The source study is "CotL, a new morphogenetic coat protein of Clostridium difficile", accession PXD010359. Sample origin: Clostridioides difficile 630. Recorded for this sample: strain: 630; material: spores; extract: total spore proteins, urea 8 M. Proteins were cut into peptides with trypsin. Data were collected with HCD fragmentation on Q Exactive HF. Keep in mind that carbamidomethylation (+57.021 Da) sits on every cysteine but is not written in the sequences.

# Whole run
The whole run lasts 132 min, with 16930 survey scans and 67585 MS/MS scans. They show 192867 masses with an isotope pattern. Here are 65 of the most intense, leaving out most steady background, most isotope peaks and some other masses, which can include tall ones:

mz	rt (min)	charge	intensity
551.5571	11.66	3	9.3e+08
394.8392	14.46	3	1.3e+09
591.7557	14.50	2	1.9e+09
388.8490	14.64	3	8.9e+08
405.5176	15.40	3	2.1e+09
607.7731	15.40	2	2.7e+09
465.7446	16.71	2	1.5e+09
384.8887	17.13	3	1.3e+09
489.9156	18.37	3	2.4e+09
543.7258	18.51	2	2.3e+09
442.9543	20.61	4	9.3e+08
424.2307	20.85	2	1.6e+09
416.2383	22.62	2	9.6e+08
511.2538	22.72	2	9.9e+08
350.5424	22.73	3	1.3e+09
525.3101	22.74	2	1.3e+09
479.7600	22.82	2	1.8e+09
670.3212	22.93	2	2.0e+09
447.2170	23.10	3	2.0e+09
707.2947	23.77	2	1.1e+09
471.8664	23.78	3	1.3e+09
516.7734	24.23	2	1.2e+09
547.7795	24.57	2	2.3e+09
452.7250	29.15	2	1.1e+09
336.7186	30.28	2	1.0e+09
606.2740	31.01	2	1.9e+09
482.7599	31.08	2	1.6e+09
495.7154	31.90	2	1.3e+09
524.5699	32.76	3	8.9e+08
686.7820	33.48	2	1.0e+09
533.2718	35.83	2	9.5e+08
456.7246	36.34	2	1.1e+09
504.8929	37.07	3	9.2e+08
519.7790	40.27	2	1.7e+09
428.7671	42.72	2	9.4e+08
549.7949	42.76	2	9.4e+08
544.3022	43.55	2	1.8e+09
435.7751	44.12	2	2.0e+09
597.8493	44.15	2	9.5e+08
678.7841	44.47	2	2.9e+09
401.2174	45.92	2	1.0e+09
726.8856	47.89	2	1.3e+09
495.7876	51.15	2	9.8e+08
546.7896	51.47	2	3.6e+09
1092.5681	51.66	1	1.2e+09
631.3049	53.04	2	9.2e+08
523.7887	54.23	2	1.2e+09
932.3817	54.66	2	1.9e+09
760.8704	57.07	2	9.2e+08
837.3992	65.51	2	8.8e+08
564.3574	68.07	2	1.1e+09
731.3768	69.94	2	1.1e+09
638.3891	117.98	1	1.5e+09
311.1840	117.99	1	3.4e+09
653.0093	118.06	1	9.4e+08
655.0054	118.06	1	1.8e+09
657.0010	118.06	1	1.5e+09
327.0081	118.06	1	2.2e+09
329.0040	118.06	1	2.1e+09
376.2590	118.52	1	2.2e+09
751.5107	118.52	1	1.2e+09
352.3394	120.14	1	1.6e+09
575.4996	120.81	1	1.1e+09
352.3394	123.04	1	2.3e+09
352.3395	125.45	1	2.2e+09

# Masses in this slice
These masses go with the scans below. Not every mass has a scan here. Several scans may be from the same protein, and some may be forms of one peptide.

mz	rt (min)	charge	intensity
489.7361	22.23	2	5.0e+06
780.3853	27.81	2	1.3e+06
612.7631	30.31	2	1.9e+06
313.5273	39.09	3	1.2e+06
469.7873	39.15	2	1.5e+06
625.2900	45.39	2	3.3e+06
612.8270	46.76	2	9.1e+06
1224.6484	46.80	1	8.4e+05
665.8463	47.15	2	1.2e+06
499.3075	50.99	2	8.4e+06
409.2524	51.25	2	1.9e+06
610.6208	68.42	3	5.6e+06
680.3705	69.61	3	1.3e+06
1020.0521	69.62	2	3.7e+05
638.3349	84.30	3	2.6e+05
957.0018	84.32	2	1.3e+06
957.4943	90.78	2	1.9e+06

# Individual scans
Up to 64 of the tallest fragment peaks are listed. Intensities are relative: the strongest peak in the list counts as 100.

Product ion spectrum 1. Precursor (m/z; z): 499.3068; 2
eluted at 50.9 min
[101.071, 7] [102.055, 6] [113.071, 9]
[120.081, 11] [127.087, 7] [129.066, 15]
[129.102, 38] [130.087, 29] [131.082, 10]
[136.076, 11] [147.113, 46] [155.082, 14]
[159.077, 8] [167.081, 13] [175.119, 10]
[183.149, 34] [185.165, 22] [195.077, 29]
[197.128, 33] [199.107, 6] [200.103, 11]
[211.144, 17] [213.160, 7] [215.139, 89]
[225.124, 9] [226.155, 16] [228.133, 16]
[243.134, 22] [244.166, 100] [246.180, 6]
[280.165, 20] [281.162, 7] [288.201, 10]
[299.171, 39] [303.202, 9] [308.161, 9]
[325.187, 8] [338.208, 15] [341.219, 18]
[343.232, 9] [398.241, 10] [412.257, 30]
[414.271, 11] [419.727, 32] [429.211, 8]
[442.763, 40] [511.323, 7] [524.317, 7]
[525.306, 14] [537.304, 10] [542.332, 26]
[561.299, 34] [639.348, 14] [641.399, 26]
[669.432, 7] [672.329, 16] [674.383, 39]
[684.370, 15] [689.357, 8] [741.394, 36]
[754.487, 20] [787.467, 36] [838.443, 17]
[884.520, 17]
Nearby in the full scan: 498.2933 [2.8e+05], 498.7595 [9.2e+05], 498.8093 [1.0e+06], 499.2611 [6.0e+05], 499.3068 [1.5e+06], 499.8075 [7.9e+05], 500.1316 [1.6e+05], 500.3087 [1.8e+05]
Match: LPLNSNLVK
Probability correct: 0.95
From: Riboflavin biosynthesis protein RibD (ribD, Q186Q7)
Identified fragments:
147.113: y1
442.763: y8²⁺
674.383: y6
129.102: y1-H2O
787.467: y7
183.149: a2
130.087: y1-NH3
542.332: y5-H2O
884.520: y8
211.144: b2
525.306: b5
639.348: b6
429.211: internal LNSN
325.187: internal PLN
246.180: y2
Likely also present: GTPGFSFGVK (2+, m/z 498.76): b2 159.077, y3 303.202, y5 537.304, y6 684.370, y7 741.394, y8 838.443

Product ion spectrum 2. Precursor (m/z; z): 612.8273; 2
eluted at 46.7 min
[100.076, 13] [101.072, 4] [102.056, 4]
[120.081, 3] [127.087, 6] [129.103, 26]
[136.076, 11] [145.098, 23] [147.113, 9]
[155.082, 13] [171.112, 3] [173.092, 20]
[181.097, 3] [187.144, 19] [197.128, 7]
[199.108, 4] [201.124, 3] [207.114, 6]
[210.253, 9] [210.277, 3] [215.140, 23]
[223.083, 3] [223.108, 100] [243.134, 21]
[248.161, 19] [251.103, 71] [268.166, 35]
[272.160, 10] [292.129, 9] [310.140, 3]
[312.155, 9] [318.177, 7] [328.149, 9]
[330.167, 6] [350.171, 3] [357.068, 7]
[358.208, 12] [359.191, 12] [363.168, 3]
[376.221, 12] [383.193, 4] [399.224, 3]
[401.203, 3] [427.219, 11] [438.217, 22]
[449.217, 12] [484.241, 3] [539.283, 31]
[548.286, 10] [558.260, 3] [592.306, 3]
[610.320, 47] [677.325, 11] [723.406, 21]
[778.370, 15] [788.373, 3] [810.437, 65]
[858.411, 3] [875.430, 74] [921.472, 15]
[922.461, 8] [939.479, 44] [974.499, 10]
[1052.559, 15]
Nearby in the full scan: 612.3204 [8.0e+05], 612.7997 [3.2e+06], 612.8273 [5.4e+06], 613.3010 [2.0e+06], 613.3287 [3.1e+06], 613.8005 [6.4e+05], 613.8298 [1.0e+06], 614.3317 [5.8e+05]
Match: ATLESIAYQTK
Probability correct: 0.99
From: Glycerol kinase (glpK2, Q18BQ0)
Identified fragments:
810.437: y7
610.320: y5
939.479: y8
268.166: b3-H2O
539.283: y4
129.103: y1-H2O
215.140: internal TL
145.098: a2
243.134: internal LE
723.406: y6
173.092: b2
187.144: internal TL-CO
248.161: y2
1052.559: y9
921.472: y8-H2O
155.082: b2-H2O
376.221: y3
359.191: y3-NH3
358.208: y3-H2O
136.076: immonium Y
272.160: internal SIA
292.129: internal YQ
147.113: y1
312.155: internal LES-H2O
922.461: y8-NH3
197.128: internal TL-H2O
330.167: internal LES
101.072: immonium Q
102.056: immonium E
201.124: internal SI
401.203: internal ESIA
363.168: internal AYQ
592.306: y5-H2O
484.241: b5-H2O
Likely also present: SYVPTEVMGNK (2+, m/z 612.80): b2 251.103, y3 318.177, b3 350.171, y4 449.217, y5 548.286, y6 677.325, y8 875.430, y9 974.499

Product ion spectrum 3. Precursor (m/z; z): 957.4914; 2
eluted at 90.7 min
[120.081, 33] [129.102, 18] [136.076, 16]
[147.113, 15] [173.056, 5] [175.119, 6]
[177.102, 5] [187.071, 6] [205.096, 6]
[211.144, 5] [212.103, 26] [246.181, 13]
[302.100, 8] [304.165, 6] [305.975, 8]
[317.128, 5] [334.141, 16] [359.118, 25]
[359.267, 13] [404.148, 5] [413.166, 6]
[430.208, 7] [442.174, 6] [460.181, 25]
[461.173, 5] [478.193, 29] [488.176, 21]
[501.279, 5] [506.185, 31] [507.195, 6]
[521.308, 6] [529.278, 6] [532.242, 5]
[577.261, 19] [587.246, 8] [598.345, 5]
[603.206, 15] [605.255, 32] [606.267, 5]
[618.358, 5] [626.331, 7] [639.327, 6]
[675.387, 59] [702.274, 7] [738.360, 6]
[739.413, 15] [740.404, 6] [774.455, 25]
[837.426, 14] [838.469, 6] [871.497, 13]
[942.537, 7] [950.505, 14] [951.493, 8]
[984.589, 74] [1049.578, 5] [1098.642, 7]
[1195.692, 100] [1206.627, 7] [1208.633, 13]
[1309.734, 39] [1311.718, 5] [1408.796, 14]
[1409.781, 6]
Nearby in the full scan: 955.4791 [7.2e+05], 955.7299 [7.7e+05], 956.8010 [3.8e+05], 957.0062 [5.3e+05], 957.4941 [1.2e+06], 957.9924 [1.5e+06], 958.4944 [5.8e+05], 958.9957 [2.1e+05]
Match: N[Deamidated]GEGFVNPNPLVGCVIVK
Probability correct: 0.98
From: Riboflavin biosynthesis protein RibD (ribD, Q186Q7)
Identified fragments:
1195.692: y11
984.589: y9
675.387: y6
1309.734: y12
120.081: immonium F
605.255: b6
506.185: b5
478.193: a5
212.103: internal NP
359.118: b4
774.455: y7
488.176: b5-H2O
577.261: a6
129.102: y1-H2O
334.141: internal EGF
147.113: y1
1408.796: y13
246.181: y2
359.267: y3
587.246: b6-H2O
302.100: b3
1098.642: y10
626.331: internal PLVGCV
702.274: b7-NH3
521.308: internal PNPLV
304.165: internal GFV
205.096: internal GF
187.071: internal GE
211.144: internal PL
317.128: internal VGC
598.345: y11²⁺
177.102: internal GF-CO
173.056: b2
618.358: y5

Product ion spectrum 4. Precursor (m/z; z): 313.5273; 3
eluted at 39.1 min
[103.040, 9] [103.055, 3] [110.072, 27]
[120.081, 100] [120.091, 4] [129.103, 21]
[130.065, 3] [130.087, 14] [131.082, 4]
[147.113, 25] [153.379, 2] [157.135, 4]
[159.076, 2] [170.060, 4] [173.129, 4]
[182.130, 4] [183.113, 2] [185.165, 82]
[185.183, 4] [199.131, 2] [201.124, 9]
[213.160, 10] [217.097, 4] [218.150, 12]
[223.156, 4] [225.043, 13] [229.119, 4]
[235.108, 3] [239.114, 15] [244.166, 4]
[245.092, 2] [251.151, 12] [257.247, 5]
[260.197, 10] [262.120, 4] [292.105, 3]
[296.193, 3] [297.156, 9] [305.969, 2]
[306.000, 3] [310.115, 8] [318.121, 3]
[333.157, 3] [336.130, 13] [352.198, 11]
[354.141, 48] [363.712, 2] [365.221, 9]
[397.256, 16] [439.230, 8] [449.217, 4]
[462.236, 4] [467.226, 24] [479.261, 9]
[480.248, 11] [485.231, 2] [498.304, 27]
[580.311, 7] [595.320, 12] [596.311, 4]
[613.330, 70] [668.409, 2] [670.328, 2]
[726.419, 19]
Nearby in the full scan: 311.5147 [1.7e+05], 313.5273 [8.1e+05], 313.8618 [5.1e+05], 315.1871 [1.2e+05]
Match: IVIDTHLK
Probability correct: 0.99
From: Riboflavin biosynthesis protein RibD (ribD, Q186Q7)
Identified fragments:
185.165: a2
613.330: y5
354.141: internal DTH
498.304: y4
110.072: immonium H
147.113: y1
467.226: internal IDTH
129.103: y1-H2O
726.419: y6
397.256: y3
239.114: internal TH
130.087: y1-NH3
336.130: internal DTH-H2O
251.151: internal HL
595.320: y5-H2O
352.198: internal THL
260.197: y2
213.160: b2
201.124: internal ID-CO
223.156: internal HL-CO
596.311: y5-NH3
229.119: internal ID
363.712: y6²⁺
199.131: y3²⁺

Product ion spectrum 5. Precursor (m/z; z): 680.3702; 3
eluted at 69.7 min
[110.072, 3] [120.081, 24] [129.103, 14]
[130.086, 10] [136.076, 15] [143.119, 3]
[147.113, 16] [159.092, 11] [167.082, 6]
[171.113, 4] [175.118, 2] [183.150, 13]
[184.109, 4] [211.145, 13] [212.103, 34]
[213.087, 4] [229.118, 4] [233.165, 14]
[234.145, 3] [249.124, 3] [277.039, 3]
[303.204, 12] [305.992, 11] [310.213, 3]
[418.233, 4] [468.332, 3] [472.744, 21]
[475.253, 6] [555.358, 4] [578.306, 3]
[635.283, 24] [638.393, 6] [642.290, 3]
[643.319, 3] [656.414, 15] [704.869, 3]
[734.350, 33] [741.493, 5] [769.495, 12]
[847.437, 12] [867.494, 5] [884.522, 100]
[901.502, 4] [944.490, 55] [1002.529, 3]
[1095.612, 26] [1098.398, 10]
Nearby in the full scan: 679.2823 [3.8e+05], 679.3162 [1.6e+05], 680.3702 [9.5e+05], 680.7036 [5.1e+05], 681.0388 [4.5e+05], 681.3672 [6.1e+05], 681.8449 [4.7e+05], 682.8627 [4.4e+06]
Match: RVVISTLDPNPLVCGN[Deamidated]GVK
Probability correct: 0.99
From: Riboflavin biosynthesis protein RibD (ribD, Q186Q7)
Identified fragments:
884.522: b8
944.490: y9
212.103: internal PN
734.350: y7
1095.612: b10
120.081: b2-NH3²⁺
635.283: y6
472.744: y9²⁺
147.113: y1
656.414: b6
129.103: y1-H2O
183.150: internal PL-CO
211.145: internal PL
847.437: y8
303.204: y3
769.495: b7
130.086: y1-NH3
475.253: y5
638.393: b6-H2O
867.494: b8-NH3
418.233: y4
184.109: internal PN-CO
229.118: internal LD
213.087: internal DP
555.358: b5
468.332: b4
642.290: internal PLVCGN[Deamidated]
310.213: internal PLV
578.306: y11²⁺

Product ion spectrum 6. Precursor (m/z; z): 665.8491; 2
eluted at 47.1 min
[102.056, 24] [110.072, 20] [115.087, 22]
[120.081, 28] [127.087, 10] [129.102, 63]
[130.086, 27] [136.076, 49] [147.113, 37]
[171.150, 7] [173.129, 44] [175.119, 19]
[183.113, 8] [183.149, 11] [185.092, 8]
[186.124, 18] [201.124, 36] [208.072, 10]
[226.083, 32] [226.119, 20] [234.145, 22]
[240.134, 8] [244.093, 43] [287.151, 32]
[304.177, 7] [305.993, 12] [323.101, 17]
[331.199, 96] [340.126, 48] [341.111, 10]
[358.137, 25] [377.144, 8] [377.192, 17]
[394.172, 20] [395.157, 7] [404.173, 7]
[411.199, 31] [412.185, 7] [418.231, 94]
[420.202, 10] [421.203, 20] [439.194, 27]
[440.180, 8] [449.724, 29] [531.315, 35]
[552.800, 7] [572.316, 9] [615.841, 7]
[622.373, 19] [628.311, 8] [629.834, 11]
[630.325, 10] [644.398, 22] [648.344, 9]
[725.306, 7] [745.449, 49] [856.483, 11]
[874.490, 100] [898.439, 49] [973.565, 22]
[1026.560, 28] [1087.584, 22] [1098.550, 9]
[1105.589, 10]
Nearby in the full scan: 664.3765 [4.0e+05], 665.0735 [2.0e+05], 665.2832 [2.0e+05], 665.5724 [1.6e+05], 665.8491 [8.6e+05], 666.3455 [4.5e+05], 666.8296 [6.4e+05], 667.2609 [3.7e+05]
Match: ENNVETIISPSK
Probability correct: 0.99
From: Riboflavin biosynthesis protein RibD (ribD, Q186Q7)
Identified fragments:
874.490: y8
331.199: y3
418.231: y4
129.102: y1-H2O
745.449: y7
340.126: b3-H2O
173.129: internal IS-CO
244.093: b2
147.113: y1
201.124: internal IS
531.315: y5
226.083: b2-H2O
130.086: y1-NH3
439.194: b4-H2O
358.137: b3
102.056: a1
644.398: y6
973.565: y9
234.145: y2
856.483: y8-H2O
341.111: b3-NH3
185.092: internal SP
183.113: internal IS-H2O
440.180: b4-NH3

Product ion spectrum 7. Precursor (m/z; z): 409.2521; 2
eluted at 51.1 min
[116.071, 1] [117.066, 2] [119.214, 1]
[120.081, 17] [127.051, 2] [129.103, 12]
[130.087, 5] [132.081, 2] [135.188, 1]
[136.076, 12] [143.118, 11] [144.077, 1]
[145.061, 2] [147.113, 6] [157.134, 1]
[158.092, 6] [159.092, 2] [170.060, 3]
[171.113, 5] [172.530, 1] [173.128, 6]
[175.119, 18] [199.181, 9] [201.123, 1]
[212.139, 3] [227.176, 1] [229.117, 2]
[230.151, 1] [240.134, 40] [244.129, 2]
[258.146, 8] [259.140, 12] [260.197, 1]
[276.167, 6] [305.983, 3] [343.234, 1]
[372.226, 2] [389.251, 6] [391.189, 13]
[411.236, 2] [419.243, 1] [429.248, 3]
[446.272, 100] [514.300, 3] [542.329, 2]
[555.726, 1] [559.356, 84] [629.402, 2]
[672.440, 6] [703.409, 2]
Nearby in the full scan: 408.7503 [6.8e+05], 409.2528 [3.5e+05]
Match: GSILGLTR as its M+1 isotope
Probability correct: 0.99
From: Glycerol kinase (glpK2, Q18BQ0)
Identified fragments:
446.272: y4
559.356: y5
240.134: b3-H2O
175.119: y1
259.140: y2-NH3
143.118: internal LG-CO
199.181: internal IL-CO
258.146: b3
389.251: y3
672.440: y6
173.128: internal SI-CO
276.167: y2
158.092: y1-NH3
171.113: internal LG
429.248: y4-NH3
117.066: a2
542.329: y5-NH3
372.226: y3-NH3
127.051: b2-H2O
145.061: b2
201.123: internal SI
230.151: a3
227.176: internal IL

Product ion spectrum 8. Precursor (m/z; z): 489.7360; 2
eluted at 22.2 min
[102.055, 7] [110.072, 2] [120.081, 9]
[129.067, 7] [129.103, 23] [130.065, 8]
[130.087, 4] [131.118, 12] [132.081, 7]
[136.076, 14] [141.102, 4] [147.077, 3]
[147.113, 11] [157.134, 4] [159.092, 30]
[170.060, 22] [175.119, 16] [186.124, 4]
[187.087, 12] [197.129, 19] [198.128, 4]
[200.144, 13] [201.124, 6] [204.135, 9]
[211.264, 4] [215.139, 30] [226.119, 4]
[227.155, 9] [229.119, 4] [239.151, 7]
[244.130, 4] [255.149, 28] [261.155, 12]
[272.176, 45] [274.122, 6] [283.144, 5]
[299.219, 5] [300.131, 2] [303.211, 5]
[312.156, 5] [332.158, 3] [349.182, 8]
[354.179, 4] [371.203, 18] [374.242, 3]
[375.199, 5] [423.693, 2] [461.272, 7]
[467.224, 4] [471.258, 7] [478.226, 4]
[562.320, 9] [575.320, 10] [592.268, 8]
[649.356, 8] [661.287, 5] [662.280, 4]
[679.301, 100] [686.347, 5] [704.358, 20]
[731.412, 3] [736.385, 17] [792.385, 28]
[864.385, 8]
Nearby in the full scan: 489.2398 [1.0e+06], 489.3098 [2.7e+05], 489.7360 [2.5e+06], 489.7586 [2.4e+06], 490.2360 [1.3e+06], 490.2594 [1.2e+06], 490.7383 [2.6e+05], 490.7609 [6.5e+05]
Match: WISNESSR
Probability correct: 0.99
From: Riboflavin biosynthesis protein RibD (ribD, Q186Q7)
Identified fragments:
679.301: y6
272.176: a2
159.092: immonium W
792.385: y7
175.119: y1
592.268: y5
349.182: y3
102.055: immonium E
661.287: y6-H2O
662.280: y6-NH3
478.226: y4
332.158: y3-NH3
Likely also present: EISSTSLNK (2+, m/z 489.76): y1 147.113, y2 261.155, y3 374.242, y4 461.272, y5 562.320, y6 649.356, y7 736.385

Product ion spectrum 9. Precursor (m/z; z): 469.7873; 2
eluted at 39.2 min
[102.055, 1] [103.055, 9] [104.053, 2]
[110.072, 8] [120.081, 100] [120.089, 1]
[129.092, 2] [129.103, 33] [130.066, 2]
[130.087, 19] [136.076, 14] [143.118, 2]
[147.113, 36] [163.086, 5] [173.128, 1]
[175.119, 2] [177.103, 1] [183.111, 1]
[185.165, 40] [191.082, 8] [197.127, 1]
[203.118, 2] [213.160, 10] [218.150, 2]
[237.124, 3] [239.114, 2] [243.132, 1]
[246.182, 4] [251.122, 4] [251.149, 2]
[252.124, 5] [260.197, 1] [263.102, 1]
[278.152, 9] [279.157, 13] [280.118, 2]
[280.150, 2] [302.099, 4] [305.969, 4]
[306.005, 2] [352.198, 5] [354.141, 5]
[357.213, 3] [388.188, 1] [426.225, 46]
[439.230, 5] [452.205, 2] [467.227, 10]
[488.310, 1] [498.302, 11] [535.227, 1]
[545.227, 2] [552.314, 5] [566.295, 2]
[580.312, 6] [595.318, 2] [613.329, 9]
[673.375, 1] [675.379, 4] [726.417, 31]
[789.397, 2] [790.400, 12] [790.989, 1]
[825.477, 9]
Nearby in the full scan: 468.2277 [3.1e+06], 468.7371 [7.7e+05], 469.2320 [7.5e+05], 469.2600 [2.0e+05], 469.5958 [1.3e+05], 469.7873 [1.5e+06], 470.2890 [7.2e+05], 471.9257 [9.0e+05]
Same neutral mass as scan 4, at another charge and at about the same time. The peaks in common include that scan's b2, y1, y2, y4, y5 and y6.
Match: IVIDTHLK
Probability correct: 0.98
From: Riboflavin biosynthesis protein RibD (ribD, Q186Q7)
Identified fragments:
185.165: a2
147.113: y1
129.103: y1-H2O
726.417: y6
130.087: y1-NH3
498.302: y4
467.227: internal IDTH
213.160: b2
613.329: y5
825.477: y7
110.072: immonium H
352.198: internal THL
354.141: internal DTH
595.318: y5-H2O
260.197: y2

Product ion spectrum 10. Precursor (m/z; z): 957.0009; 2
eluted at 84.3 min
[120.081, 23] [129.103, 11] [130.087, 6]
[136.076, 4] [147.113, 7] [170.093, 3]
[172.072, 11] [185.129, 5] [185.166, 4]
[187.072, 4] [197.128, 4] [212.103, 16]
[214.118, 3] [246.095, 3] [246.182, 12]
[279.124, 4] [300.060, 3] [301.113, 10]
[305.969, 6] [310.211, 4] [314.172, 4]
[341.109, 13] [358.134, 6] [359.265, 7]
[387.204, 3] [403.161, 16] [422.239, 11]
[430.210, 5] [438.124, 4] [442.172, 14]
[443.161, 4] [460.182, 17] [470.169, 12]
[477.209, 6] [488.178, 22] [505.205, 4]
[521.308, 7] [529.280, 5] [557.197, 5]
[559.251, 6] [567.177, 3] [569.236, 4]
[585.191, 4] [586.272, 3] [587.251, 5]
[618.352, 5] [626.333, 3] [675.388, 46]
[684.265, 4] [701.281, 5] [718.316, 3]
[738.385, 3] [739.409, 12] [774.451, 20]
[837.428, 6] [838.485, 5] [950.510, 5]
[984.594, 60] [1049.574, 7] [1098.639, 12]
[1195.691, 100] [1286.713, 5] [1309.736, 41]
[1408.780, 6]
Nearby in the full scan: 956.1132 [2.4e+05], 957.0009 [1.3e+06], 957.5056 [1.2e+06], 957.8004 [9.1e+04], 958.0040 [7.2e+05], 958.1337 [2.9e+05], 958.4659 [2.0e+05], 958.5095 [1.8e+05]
Relative to scan 3, this peptide measures about 0.98 Da lighter. The peaks in common include scan 3's y2, y3, y6, y7, y9, y10, y11 and y12. Moved by the same mass: that scan's b2 to 172.072, b3 to 301.113, b4 to 358.134, b5 to 505.205.
Match: NGEGFVNPNPLVGCVIVK
Probability correct: 0.99
From: Riboflavin biosynthesis protein RibD (ribD, Q186Q7)
Identified fragments:
1195.691: y11
984.594: y9
675.388: y6
1309.736: y12
120.081: immonium F
488.178: b5-NH3
774.451: y7
212.103: internal NP
341.109: b4-NH3
1098.639: y10
246.182: y2
129.103: y1-H2O
172.072: b2
422.239: internal PNPL
301.113: b3
521.308: internal PNPLV
147.113: y1
359.265: y3
358.134: b4
477.209: a5
130.087: y1-NH3
587.251: b6-NH3
701.281: b7-NH3
430.210: internal LVGC
505.205: b5
187.072: internal GE
310.211: internal PLV
626.333: internal PLVGCV
214.118: internal VN
718.316: b7

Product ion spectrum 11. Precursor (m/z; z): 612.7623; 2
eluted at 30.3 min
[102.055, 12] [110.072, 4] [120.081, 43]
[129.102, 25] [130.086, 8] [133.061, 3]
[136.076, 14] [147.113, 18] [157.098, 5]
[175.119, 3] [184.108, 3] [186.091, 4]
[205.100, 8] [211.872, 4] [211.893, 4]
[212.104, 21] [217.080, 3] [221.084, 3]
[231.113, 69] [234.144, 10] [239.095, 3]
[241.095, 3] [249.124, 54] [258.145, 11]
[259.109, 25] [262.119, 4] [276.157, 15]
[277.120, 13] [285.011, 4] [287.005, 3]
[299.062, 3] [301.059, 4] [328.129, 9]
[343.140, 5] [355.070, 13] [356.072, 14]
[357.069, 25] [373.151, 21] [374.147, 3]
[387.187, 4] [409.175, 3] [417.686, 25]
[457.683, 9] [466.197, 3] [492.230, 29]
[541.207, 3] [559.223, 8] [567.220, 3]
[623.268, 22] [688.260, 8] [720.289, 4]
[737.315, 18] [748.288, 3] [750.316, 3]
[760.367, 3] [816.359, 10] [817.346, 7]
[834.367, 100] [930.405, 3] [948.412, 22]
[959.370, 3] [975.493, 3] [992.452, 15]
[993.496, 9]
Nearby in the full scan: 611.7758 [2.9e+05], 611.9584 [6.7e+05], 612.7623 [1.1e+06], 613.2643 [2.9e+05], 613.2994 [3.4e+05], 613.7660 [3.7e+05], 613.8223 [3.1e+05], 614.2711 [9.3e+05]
Match: EFNPNMSEEK
Probability correct: 0.99
From: Glycerol kinase (glpK2, Q18BQ0)
Identified fragments:
834.367: y7
249.124: a2
120.081: immonium F
492.230: y4
417.686: y7²⁺
259.109: b2-H2O
129.102: y1-H2O
948.412: y8
623.268: y5
212.104: internal NP
373.151: b3-H2O
737.315: y6
147.113: y1
276.157: y2
277.120: b2
102.055: a1
258.145: y2-H2O
816.359: y7-H2O
130.086: y1-NH3
688.260: internal PNMSEE
559.223: internal PNMSE
817.346: y7-NH3
387.187: y3-H2O
720.289: y6-NH3
262.119: internal FN
409.175: y7-NH3²⁺
184.108: internal NP-CO
466.197: y8-NH3²⁺
930.405: y8-H2O

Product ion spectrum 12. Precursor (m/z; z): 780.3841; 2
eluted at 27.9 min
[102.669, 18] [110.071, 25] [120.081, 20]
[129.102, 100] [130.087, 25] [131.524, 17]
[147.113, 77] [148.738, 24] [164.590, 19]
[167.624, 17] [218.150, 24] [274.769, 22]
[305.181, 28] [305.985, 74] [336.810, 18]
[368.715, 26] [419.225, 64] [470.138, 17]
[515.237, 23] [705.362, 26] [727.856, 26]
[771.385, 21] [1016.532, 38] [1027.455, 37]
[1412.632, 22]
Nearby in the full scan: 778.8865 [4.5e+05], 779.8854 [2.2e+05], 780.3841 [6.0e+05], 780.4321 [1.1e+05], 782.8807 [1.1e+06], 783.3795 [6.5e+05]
Match: FGSNHAEVNAINSAK as its M+1 isotope
Probability correct: 0.90
From: Riboflavin biosynthesis protein RibD (ribD, Q186Q7)
Identified fragments:
129.102: y1-H2O
147.113: y1
419.225: y4
1016.532: y10
1027.455: b10
305.181: y3
110.071: immonium H
130.087: y1-NH3
218.150: y2
1412.632: b14
771.385: precursor-NH3²⁺
120.081: immonium F

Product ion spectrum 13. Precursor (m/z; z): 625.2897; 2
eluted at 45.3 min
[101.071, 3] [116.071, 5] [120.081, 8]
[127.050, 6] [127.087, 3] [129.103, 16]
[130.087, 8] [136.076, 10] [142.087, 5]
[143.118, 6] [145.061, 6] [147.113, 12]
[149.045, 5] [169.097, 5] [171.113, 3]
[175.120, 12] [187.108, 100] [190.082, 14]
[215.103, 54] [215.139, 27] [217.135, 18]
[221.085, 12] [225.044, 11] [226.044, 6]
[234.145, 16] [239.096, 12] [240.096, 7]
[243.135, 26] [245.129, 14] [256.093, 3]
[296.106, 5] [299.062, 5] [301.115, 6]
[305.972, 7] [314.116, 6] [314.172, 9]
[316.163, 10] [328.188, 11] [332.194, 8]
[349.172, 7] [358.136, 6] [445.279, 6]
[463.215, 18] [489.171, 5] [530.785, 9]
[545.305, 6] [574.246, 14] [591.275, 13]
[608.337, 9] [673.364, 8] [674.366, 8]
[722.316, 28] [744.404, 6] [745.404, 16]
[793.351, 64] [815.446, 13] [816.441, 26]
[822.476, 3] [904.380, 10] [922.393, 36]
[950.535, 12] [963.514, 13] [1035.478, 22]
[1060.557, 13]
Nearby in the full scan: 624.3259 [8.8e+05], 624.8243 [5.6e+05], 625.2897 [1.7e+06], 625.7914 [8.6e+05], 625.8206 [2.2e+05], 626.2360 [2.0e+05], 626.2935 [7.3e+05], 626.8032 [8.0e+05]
Match: DVLEAMQNDSK
Probability correct: 0.99
From: Glycerol kinase (glpK2, Q18BQ0)
Identified fragments:
187.108: a2
793.351: y7
215.103: b2
922.393: y8
722.316: y6
215.139: internal LE-CO
243.135: internal LE
1035.478: y9
463.215: y4
129.103: y1-H2O
234.145: y2
574.246: y5-NH3
591.275: y5
147.113: y1
328.188: b3
904.380: y8-H2O
314.172: internal LEA
130.087: y1-NH3
349.172: y3
358.136: internal QND
101.071: immonium Q

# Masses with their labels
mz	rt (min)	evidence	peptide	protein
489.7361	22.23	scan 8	WISNESSR	ribD
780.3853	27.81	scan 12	FGSNHAEVNAINSAK as its M+1 isotope	ribD
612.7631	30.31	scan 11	EFNPNMSEEK	glpK2
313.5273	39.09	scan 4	IVIDTHLK	ribD
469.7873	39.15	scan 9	IVIDTHLK	ribD
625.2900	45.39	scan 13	DVLEAMQNDSK	glpK2
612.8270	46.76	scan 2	ATLESIAYQTK	glpK2
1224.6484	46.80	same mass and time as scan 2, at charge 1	ATLESIAYQTK	glpK2
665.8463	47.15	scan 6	ENNVETIISPSK	ribD
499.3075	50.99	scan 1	LPLNSNLVK	ribD
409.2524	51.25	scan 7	GSILGLTR as its M+1 isotope	glpK2
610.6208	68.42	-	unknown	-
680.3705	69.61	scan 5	RVVISTLDPNPLVCGN[Deamidated]GVK	ribD
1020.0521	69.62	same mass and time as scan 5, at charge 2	RVVISTLDPNPLVCGN[Deamidated]GVK	ribD
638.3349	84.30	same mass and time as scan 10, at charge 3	NGEGFVNPNPLVGCVIVK	ribD
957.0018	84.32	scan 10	NGEGFVNPNPLVGCVIVK	ribD
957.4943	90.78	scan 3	N[Deamidated]GEGFVNPNPLVGCVIVK	ribD

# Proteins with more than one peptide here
- Scans 1, 3, 4, 5, 6, 8, 9, 10 and 12: 7 peptides of Riboflavin biosynthesis protein RibD (ribD, Q186Q7). These scans cover residues 23-40, 53-67, 102-120, 177-184, 226-242 and 265-276 of its 370 residues.
- Scans 2, 7, 11 and 13: 4 peptides of Glycerol kinase (glpK2, Q18BQ0). These scans cover residues 362-369, 379-400 and 469-478 of its 504 residues.